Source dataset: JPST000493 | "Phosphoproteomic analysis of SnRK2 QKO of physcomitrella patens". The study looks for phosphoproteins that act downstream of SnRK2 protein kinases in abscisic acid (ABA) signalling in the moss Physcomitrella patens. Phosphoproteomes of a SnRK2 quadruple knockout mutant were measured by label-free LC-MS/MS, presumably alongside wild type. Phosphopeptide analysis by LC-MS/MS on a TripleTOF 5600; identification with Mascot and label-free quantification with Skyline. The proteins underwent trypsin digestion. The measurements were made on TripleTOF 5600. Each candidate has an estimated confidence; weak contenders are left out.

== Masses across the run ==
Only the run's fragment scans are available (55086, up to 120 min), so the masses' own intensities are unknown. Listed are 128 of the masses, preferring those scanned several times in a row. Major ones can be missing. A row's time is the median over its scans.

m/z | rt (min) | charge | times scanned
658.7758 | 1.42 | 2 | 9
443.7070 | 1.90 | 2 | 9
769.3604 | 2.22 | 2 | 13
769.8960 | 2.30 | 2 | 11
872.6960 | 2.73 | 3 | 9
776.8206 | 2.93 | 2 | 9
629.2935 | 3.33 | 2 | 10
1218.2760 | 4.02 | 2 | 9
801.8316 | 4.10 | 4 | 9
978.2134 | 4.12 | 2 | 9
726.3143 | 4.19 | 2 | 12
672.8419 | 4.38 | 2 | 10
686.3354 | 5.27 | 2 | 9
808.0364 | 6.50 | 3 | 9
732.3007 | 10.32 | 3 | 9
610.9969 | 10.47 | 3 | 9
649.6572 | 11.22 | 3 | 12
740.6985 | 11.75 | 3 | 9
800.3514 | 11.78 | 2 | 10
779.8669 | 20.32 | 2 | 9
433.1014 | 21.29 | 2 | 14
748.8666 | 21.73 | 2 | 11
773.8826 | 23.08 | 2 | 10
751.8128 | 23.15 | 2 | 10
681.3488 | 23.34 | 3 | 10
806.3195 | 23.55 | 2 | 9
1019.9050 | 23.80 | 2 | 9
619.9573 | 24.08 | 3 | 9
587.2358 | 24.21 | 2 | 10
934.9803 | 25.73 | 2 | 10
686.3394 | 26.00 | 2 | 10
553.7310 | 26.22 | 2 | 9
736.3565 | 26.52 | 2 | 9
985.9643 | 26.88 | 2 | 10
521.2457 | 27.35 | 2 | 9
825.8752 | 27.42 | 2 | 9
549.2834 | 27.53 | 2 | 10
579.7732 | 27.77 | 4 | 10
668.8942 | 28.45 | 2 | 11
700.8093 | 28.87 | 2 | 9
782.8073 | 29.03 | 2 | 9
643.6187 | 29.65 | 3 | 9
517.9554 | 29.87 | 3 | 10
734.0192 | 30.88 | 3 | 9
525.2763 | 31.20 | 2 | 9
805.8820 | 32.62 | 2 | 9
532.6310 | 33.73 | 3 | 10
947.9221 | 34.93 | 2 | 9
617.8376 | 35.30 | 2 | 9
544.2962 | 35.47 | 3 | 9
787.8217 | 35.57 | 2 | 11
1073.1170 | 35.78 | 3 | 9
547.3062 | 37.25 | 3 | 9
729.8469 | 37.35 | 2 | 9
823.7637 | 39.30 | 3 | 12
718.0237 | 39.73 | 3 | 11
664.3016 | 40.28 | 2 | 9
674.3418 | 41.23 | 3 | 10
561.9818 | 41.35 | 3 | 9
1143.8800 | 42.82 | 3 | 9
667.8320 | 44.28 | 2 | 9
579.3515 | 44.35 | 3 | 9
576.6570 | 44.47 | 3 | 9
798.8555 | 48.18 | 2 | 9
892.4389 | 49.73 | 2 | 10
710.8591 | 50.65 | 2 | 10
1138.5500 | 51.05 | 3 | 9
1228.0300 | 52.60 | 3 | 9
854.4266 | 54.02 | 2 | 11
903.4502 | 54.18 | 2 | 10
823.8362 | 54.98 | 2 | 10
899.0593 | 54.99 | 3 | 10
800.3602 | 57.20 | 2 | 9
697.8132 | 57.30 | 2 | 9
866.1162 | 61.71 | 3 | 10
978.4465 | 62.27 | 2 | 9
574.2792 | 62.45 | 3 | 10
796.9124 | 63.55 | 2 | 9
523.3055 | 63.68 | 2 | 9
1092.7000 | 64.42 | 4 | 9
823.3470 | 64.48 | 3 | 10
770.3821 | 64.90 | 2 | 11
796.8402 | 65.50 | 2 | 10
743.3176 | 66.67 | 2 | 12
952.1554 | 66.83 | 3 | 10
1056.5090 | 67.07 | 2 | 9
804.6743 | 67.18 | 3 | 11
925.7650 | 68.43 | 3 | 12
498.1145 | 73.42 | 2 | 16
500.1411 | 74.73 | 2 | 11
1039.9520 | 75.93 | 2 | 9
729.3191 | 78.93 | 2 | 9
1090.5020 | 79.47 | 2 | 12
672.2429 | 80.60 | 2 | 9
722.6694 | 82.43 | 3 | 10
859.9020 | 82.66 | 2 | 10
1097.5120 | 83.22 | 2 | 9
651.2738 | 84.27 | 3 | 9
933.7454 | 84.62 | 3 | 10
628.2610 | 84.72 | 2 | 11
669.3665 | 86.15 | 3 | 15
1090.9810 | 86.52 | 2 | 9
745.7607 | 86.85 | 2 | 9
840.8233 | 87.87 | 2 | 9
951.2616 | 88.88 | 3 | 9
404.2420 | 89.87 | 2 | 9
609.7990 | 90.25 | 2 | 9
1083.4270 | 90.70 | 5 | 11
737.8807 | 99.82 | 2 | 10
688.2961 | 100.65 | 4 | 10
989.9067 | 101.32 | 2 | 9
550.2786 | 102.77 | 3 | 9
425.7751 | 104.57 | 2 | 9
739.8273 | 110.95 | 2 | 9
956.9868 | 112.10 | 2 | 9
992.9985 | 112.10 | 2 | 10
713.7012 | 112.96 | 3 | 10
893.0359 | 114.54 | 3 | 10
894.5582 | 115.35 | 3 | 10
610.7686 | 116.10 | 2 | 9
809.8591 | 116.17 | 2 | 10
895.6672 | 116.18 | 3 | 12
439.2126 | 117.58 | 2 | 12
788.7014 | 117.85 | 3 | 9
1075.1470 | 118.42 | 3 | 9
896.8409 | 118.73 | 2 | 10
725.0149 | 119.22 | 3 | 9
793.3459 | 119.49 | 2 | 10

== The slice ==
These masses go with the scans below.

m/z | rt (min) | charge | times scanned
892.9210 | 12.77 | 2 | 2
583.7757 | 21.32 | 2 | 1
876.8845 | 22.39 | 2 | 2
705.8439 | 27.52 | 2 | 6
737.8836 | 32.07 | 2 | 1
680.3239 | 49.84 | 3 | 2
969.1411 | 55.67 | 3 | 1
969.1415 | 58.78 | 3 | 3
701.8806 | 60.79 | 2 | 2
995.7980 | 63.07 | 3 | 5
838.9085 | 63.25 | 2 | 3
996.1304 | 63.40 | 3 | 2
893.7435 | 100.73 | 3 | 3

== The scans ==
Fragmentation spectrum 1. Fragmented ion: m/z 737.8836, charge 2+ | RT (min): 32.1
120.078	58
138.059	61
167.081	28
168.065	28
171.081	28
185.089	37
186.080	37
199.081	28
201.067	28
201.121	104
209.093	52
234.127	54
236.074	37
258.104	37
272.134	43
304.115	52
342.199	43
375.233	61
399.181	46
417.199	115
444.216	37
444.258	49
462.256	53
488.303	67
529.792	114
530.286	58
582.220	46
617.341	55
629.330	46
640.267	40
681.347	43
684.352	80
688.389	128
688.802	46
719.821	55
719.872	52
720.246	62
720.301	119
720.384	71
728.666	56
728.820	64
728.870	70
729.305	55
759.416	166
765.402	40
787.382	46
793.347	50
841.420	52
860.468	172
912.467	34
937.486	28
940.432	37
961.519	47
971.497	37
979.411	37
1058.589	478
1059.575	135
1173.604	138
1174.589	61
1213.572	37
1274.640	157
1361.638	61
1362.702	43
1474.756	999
Peak annotations: 488.303: y4, 617.341: y5 +E, 688.389: y6 +A, 759.416: y7 +A, 860.468: y8 +T, 961.519: y9 +T, 1058.589: y10 +P, 529.792: y10²⁺, 1173.604: y11 +D, 1274.640: y12 +T, 681.347: y13²⁺ +S, 201.121: b2 +LS, 417.199: b4 +TD, 787.382: b8, 399.181: b4-H2O, 728.870: p-H2O²⁺, 1474.756: p, 304.115: internal STD, 342.199: internal ELV
Ranking: {"LSTDPTTAAELVEK": "99%"}

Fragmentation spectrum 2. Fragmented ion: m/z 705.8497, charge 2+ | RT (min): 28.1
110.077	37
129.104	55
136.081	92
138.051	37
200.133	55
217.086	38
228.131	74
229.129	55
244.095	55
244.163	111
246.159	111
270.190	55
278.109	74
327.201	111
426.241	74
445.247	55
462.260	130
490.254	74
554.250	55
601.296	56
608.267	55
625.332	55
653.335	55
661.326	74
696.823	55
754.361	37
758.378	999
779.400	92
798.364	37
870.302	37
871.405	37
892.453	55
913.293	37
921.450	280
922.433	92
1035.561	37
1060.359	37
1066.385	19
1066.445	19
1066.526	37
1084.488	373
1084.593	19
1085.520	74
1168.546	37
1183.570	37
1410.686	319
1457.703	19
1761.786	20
Peak annotations: 246.159: y2 +AR, 661.326: y7, 758.378: y8 +P, 921.450: y9 +Y, 1084.488: y10 +Y, 1183.570: y11 +V, 228.131: b3 +GGL, 327.201: b4 +V, 653.335: b6 +YY, 229.129: y2-NH3, 625.332: a6
Ranking: {"GGLVYYPGGSVDAR": "90%"}

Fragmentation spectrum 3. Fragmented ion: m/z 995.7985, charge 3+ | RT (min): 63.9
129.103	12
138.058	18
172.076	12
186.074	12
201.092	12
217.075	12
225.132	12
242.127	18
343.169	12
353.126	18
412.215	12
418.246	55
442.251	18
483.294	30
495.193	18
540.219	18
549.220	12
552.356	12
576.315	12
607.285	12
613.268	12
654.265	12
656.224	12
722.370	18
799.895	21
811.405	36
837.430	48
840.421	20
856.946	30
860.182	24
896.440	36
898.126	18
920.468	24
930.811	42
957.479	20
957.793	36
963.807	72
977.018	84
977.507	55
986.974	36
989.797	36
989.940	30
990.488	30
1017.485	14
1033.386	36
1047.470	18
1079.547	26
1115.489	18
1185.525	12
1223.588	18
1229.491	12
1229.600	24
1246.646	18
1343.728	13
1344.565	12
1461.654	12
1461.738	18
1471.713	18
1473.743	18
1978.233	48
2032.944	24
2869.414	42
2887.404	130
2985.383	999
Peak annotations: 540.219: y4, 1033.386: y8, 483.294: b5, 1246.646: b12, 1461.738: b14 +SQ, 799.895: b15²⁺ +H, 920.468: b17²⁺ +IQ, 977.018: b18²⁺ +I, 1223.588: b22²⁺, 1229.600: b12-NH3, 722.370: b14-H2O²⁺, 989.797: p-H2O³⁺, 2985.383: p
Ranking: {"KGSPLPSSYTLDSQHIQIPTS[+79.9663]QPTS[+79.9663]R": "35%", "KGSPLPSSYTLDSQHIQIPT[+79.9663]SQPTS[+79.9663]R": "30%", "KGSPLPSSYTLDSQHIQIPTS[+79.9663]QPT[+79.9663]SR": "15%", "KGSPLPSSYTLDSQHIQIPT[+79.9663]SQPT[+79.9663]SR": "10%"}
These differ only in where the modification sits.

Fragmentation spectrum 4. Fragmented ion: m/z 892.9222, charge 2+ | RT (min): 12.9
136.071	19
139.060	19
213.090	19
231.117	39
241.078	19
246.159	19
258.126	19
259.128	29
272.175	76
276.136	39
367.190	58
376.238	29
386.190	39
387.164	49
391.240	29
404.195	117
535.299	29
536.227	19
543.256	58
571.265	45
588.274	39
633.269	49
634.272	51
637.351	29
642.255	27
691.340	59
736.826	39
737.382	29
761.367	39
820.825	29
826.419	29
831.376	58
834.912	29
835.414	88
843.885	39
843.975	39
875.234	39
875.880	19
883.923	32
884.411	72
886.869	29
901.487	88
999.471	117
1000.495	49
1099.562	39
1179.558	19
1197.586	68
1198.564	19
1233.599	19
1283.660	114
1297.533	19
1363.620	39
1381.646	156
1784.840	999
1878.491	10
Peak annotations: 272.175: y2 +PR, 536.227: y4 +PS[+79.9663], 633.269: y5 +P, 831.376: y7 +PT, 999.471: y9 +PA, 1197.586: y11 +PT, 1381.646: y13 +PS, 691.340: y13²⁺, 276.136: b2 +QF, 404.195: b3 +Q, 588.274: b5 +PS, 535.299: y5-H3PO4, 901.487: y9-H3PO4, 1179.558: y11-H2O, 1283.660: y13-H3PO4, 1363.620: y13-H2O, 258.126: b2-H2O, 386.190: b3-H2O, 387.164: b3-NH3, 571.265: b5-NH3, 883.923: p-H2O²⁺, 884.411: p-NH3²⁺, 1784.840: p
Ranking: {"QFQPSPTPAPTPPS[+79.9663]PR": "99%"}

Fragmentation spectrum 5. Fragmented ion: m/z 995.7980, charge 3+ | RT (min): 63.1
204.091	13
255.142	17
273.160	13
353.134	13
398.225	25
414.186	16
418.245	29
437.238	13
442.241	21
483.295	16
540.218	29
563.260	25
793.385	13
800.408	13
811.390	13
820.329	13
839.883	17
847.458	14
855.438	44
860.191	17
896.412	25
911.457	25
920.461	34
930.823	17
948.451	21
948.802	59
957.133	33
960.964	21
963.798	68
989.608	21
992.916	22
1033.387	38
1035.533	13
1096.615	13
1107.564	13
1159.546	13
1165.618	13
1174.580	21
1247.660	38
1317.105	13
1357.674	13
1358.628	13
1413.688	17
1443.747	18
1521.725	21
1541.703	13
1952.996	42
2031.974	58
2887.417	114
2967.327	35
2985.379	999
Peak annotations: 540.218: y4, 273.160: b3 +KGS, 483.295: b5 +PL, 1541.703: b14, 839.883: b15²⁺ +H, 896.412: b16²⁺ +I, 1159.546: b21²⁺, 442.241: y4-H3PO4, 855.438: y8-H3PO4, 255.142: b3-H2O, 1443.747: b14-H3PO4, 911.457: b17-H3PO4²⁺, 1174.580: b22-H3PO4²⁺, 2985.379: p
Ranking: {"KGSPLPS[+79.9663]SYTLDSQHIQIPTSQPTS[+79.9663]R": "15%", "KGSPLPSS[+79.9663]YTLDSQHIQIPTSQPTS[+79.9663]R": "10%", "KGSPLPSSY[+79.9663]TLDSQHIQIPTSQPTS[+79.9663]R": "10%", "KGSPLPSSYTLDS[+79.9663]QHIQIPTSQPTS[+79.9663]R": "10%"}
These differ only in where the modification sits.

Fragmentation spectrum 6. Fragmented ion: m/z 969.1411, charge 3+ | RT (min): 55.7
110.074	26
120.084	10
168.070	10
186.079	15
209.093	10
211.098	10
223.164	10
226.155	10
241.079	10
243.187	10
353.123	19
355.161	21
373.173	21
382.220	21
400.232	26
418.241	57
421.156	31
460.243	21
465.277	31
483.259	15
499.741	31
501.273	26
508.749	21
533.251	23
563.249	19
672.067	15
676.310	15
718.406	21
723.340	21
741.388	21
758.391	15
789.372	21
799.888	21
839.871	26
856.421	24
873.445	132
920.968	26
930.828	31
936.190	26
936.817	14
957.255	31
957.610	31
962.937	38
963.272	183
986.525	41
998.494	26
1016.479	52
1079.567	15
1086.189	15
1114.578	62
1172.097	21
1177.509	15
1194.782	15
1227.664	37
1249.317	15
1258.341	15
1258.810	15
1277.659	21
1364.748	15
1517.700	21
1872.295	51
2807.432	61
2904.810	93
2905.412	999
Peak annotations: 460.243: y4, 873.445: y8, 986.525: y9 +I, 1114.578: y10 +Q, 1227.664: y11 +I, 1364.748: y12 +H, 1172.097: y21²⁺, 353.123: b3 +KGS[+79.9663], 563.249: b5 +PL, 839.871: b15²⁺, 758.391: y7-H2O, 856.421: y8-NH3, 465.277: b5-H3PO4, 2905.412: p, 110.074: imm(H)
Ranking: {"KGS[+79.9663]PLPSSYTLDSQHIQIPTSQPTSR": "85%"}

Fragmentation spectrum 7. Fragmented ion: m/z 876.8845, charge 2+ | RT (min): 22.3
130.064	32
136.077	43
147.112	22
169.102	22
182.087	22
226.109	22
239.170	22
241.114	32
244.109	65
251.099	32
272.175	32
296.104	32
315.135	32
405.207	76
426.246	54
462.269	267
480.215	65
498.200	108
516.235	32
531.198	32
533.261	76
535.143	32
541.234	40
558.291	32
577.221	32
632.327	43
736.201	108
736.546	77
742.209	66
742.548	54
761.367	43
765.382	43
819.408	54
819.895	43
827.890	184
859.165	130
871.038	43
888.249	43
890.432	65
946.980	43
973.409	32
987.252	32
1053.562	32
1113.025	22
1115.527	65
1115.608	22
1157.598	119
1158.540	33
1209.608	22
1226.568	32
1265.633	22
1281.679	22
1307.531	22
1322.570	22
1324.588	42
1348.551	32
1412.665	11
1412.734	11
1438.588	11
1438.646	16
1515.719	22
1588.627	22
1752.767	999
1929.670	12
Peak annotations: 147.112: y1 +K, 405.207: y4 +GNS, 533.261: y5 +Q, 632.327: y6 +V, 761.367: y7 +E, 890.432: y8 +E, 1157.598: y11 +PGI, 1324.588: y12 +S[+79.9663], 1438.646: y13 +N, 244.109: b2 +GW, 1348.551: b12, 516.235: y5-NH3, 1307.531: y12-NH3, 498.200: b5-H3PO4, 765.382: b8-H3PO4, 1588.627: b15-H2O, 827.890: p-H3PO4²⁺
Ranking: {"GWANS[+79.9663]PGIEEVQGNSK": "99%"}

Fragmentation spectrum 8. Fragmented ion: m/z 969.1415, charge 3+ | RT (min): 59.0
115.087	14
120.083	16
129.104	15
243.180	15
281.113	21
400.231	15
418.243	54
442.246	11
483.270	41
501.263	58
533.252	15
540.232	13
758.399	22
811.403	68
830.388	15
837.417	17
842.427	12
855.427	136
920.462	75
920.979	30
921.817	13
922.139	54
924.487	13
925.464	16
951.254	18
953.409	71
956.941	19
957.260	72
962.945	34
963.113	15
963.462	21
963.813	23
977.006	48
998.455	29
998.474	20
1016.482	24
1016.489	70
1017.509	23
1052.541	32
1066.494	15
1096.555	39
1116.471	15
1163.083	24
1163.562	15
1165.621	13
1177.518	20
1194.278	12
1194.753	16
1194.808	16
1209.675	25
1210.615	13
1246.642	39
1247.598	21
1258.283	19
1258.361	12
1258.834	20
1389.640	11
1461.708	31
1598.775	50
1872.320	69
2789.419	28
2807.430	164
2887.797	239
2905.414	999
Peak annotations: 953.409: y8, 1066.494: y9 +I, 830.388: y14²⁺, 1246.642: b12, 1461.708: b14 +SQ, 1598.775: b15 +H, 920.462: b17²⁺ +IQ, 977.006: b18²⁺ +I, 442.246: y4-H3PO4, 855.427: y8-H3PO4, 1096.555: y10-H3PO4, 1177.518: y10-NH3, 1209.675: y11-H3PO4, 1163.083: y21-H3PO4²⁺, 963.462: p-NH3³⁺, 2905.414: p
Ranking: {"KGSPLPSSYTLDSQHIQIPTSQPTS[+79.9663]R": "40%", "KGSPLPSSYTLDSQHIQIPTSQPT[+79.9663]SR": "25%", "KGSPLPSSYTLDSQHIQIPTS[+79.9663]QPTSR": "15%", "KGSPLPSSYTLDSQHIQIPT[+79.9663]SQPTSR": "5%"}
These differ only in where the modification sits.

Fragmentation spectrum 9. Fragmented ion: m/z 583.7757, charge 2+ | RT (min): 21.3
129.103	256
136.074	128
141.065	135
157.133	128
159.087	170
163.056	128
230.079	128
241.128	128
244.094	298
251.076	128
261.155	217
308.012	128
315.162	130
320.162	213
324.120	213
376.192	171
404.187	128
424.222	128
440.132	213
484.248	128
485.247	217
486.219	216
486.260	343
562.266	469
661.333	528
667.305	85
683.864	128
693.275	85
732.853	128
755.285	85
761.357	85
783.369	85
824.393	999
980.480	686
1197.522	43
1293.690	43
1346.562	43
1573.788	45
Peak annotations: 261.155: y2 +NK, 562.266: y4 +WD, 661.333: y5 +V, 824.393: y6 +Y, 980.480: y8 +GV, 244.094: b3 +GEG, 129.103: y1-H2O, 404.187: y6-NH3²⁺, 230.079: internal DN, 320.162: internal GVY, 136.074: imm(Y)
Ranking: {"GEGVYVWDNK": "99%"}

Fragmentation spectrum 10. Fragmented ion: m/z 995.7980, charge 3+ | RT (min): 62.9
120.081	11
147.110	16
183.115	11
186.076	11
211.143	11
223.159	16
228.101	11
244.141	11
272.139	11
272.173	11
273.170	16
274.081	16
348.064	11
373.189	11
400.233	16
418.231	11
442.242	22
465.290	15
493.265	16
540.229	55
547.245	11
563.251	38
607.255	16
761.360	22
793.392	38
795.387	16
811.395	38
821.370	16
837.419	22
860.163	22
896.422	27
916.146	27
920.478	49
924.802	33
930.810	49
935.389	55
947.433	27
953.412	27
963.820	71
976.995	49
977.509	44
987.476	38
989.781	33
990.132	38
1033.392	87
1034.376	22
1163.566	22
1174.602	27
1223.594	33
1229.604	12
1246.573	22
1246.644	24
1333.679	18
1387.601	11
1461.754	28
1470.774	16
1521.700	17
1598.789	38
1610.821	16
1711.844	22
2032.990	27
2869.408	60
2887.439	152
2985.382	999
Peak annotations: 540.229: y4, 1033.392: y8, 1387.601: y11 +IQI, 1246.644: b12, 1333.679: b13 +S, 1461.754: b14 +Q, 1598.789: b15 +H, 1711.844: b16 +I, 920.478: b17²⁺ +Q, 976.995: b18²⁺ +I, 1223.594: b22²⁺, 244.141: y2-H3PO4, 442.242: y4-H3PO4, 935.389: y8-H3PO4, 465.290: b5-H2O, 1229.604: b12-NH3, 1174.602: b22-H3PO4²⁺, 989.781: p-H2O³⁺, 990.132: p-NH3³⁺, 2985.382: p
Ranking: {"KGSPLPSSYTLDSQHIQIPT[+79.9663]SQPTS[+79.9663]R": "45%", "KGSPLPSSYTLDSQHIQIPTS[+79.9663]QPTS[+79.9663]R": "35%"}
These differ only in where the modification sits.

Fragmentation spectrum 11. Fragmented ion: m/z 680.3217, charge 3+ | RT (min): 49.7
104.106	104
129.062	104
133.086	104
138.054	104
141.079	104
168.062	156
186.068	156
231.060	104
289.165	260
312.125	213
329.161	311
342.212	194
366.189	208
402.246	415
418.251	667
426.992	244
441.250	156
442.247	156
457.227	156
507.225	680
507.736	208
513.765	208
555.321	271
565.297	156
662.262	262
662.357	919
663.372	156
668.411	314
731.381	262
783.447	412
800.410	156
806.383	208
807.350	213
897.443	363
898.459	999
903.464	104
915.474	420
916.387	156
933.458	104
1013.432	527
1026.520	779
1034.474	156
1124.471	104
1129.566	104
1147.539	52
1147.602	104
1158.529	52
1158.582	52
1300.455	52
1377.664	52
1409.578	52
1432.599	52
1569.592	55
Peak annotations: 289.165: y3 +GGR, 402.246: y4 +L, 662.357: y6 +PY, 916.387: y8 +SS[+79.9663], 1013.432: y9 +P, 507.225: y9²⁺, 329.161: b3 +GRD, 442.247: b4 +I, 555.321: b5 +L, 668.411: b6 +L, 783.447: b7 +D, 898.459: b8 +D, 1026.520: b9 +Q, 513.765: b9²⁺, 731.381: y7-H3PO4, 366.189: y7-H3PO4²⁺, 915.474: y9-H3PO4, 1124.471: y10-NH3, 312.125: b3-NH3, 231.060: internal DD, 457.227: internal LLDD
Ranking: {"GRDILLDDQPSS[+79.9663]PYLGGR": "98%"}

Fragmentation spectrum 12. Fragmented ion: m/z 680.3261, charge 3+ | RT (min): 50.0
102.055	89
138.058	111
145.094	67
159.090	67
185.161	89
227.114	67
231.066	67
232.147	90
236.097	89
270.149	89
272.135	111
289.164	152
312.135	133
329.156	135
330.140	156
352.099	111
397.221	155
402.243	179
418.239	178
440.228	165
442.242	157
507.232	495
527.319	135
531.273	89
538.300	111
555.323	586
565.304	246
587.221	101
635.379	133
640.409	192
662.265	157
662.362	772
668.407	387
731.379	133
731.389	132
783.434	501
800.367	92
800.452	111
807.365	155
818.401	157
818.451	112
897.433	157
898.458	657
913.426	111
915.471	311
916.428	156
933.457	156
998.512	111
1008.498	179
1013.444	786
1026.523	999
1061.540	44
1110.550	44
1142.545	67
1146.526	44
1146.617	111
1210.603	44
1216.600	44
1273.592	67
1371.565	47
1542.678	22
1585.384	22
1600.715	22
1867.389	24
The same precursor as scan 11 and at about the same time. Recurring here: that scan's b7, b8, b9, y3, y4, y6, y9 and y9²⁺.
Peak annotations: 289.164: y3 +GGR, 402.243: y4 +L, 565.304: y5 +Y, 662.362: y6 +P, 1013.444: y9 +PSS[+79.9663], 507.232: y9²⁺, 1371.565: y12 +DDQ, 913.426: y16²⁺, 329.156: b3 +GRD, 442.242: b4 +I, 555.323: b5 +L, 668.407: b6 +L, 783.434: b7 +D, 898.458: b8 +D, 1026.523: b9 +Q, 1210.603: b11 +PS, 272.135: y3-NH3, 731.379: y7-H3PO4, 818.401: y8-H3PO4, 915.471: y9-H3PO4, 1273.592: y12-H3PO4, 312.135: b3-NH3, 538.300: b5-NH3, 1008.498: b9-H2O, 640.409: a6
Ranking: {"GRDILLDDQPSS[+79.9663]PYLGGR": "99%"}

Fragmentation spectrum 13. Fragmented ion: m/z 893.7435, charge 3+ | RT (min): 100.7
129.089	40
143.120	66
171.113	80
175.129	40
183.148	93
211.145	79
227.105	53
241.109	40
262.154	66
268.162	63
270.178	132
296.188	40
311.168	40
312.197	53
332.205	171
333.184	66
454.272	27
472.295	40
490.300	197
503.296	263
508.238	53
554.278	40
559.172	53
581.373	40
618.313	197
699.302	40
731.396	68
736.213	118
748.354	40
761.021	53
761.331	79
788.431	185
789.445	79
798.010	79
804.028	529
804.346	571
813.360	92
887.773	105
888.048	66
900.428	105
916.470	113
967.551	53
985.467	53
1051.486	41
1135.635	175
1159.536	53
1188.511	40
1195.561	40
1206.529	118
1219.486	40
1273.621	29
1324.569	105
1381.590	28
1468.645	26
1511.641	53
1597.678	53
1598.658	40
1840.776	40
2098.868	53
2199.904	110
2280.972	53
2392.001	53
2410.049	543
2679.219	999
Peak annotations: 262.154: y2 +SR, 333.184: y3 +A, 503.296: y5 +GL, 618.313: y6 +D, 731.396: y7 +L, 788.431: y8 +G, 916.470: y9 +Q, 1324.569: y10 +C[+305.0682], 1597.678: y12 +SW, 1840.776: y14 +NE, 2098.868: y17 +GSN, 2199.904: y18 +T, 2410.049: y20 +PL, 171.113: b2 +GL, 270.178: b3 +V, 581.373: b6 +PLT, 2392.001: y20-H2O, 143.120: a2, 2679.219: p
Ranking: {"GLVPLTGSNNESWC[+305.0682]QGLDGLASR": "85%"}

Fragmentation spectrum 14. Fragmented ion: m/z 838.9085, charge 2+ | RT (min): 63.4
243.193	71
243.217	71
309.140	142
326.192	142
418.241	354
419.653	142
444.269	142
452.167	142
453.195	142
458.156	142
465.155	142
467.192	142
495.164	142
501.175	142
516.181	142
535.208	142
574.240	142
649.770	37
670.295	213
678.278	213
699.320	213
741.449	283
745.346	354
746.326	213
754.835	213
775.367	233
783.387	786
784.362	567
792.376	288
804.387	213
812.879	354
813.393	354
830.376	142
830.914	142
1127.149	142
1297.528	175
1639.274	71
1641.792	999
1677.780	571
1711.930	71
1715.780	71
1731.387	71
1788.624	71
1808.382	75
Peak annotations: no ion series assigned
Ranking: unassigned

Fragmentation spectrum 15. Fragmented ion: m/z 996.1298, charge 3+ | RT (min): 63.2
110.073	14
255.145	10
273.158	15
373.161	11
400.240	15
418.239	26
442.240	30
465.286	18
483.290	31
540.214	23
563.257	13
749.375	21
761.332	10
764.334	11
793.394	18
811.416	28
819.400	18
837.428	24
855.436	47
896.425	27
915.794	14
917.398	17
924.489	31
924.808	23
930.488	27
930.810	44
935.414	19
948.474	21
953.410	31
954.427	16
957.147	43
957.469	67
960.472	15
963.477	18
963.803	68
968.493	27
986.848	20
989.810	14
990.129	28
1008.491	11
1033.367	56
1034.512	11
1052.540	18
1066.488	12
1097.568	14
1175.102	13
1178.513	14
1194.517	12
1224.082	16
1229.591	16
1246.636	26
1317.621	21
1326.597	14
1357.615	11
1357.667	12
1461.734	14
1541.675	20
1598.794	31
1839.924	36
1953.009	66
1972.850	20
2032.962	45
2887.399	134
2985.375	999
Peak annotations: 540.214: y4, 953.410: y8, 1066.488: y9 +I, 273.158: b3 +KGS, 483.290: b5 +PL, 1326.597: b12, 1541.675: b14 +SQ, 896.425: b16²⁺ +HI, 2032.962: b18 +QI, 442.240: y4-H3PO4, 855.436: y8-H3PO4, 935.414: y8-H2O, 1194.517: y20-H2O²⁺, 255.145: b3-H2O, 465.286: b5-H2O, 1008.491: b18-NH3²⁺, 989.810: p-H2O³⁺, 990.129: p-NH3³⁺, 2985.375: p, 110.073: imm(H)
Ranking: {"KGSPLPSSY[+79.9663]TLDSQHIQIPTSQPTS[+79.9663]R isolated at M+1": "50%", "KGSPLPSSY[+79.9663]TLDSQHIQIPTSQPT[+79.9663]SR isolated at M+1": "20%"}
These differ only in where the modification sits.

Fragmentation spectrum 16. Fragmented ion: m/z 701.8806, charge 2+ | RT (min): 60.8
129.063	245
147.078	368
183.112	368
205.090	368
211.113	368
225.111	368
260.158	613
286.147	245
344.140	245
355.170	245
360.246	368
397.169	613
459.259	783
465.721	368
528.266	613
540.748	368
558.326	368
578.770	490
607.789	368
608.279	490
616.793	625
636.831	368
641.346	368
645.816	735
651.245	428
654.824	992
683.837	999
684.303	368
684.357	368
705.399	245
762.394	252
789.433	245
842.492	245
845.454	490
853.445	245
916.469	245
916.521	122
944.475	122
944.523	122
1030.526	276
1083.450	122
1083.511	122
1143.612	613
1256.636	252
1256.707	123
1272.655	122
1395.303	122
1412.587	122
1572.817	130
Peak annotations: 147.078: y1 +Q, 260.158: y2 +L, 459.259: y4 +QA, 558.326: y5 +V, 705.399: y6 +F, 344.140: b3 +EVD, 528.266: b5 +AL, 641.346: b6 +L, 845.454: b8 +GF, 944.523: b9 +V, 1143.612: b11 +QA, 1256.707: b12 +L, 397.169: b4-H2O, 916.521: a9
Ranking: {"EVDALLGFVQALQ": "99%"}

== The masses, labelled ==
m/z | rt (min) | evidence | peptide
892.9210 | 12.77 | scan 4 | QFQPSPTPAPTPPS[+79.9663]PR
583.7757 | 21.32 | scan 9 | GEGVYVWDNK
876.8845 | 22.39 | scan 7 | GWANS[+79.9663]PGIEEVQGNSK
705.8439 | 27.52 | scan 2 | GGLVYYPGGSVDAR
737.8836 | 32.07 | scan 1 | LSTDPTTAAELVEK
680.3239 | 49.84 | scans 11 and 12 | GRDILLDDQPSS[+79.9663]PYLGGR
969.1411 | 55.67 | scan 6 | KGS[+79.9663]PLPSSYTLDSQHIQIPTSQPTSR
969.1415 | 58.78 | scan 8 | KGSPLPSSYTLDSQHIQIPTSQPTS[+79.9663]R (site uncertain)
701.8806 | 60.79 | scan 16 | EVDALLGFVQALQ
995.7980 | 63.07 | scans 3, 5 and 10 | KGSPLPSSYTLDSQHIQIPT[+79.9663]SQPTS[+79.9663]R (site uncertain)
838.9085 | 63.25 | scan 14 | unassigned
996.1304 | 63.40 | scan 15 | KGSPLPSSY[+79.9663]TLDSQHIQIPTSQPTS[+79.9663]R isolated at M+1 (only a guess)
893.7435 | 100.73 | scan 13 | GLVPLTGSNNESWC[+305.0682]QGLDGLASR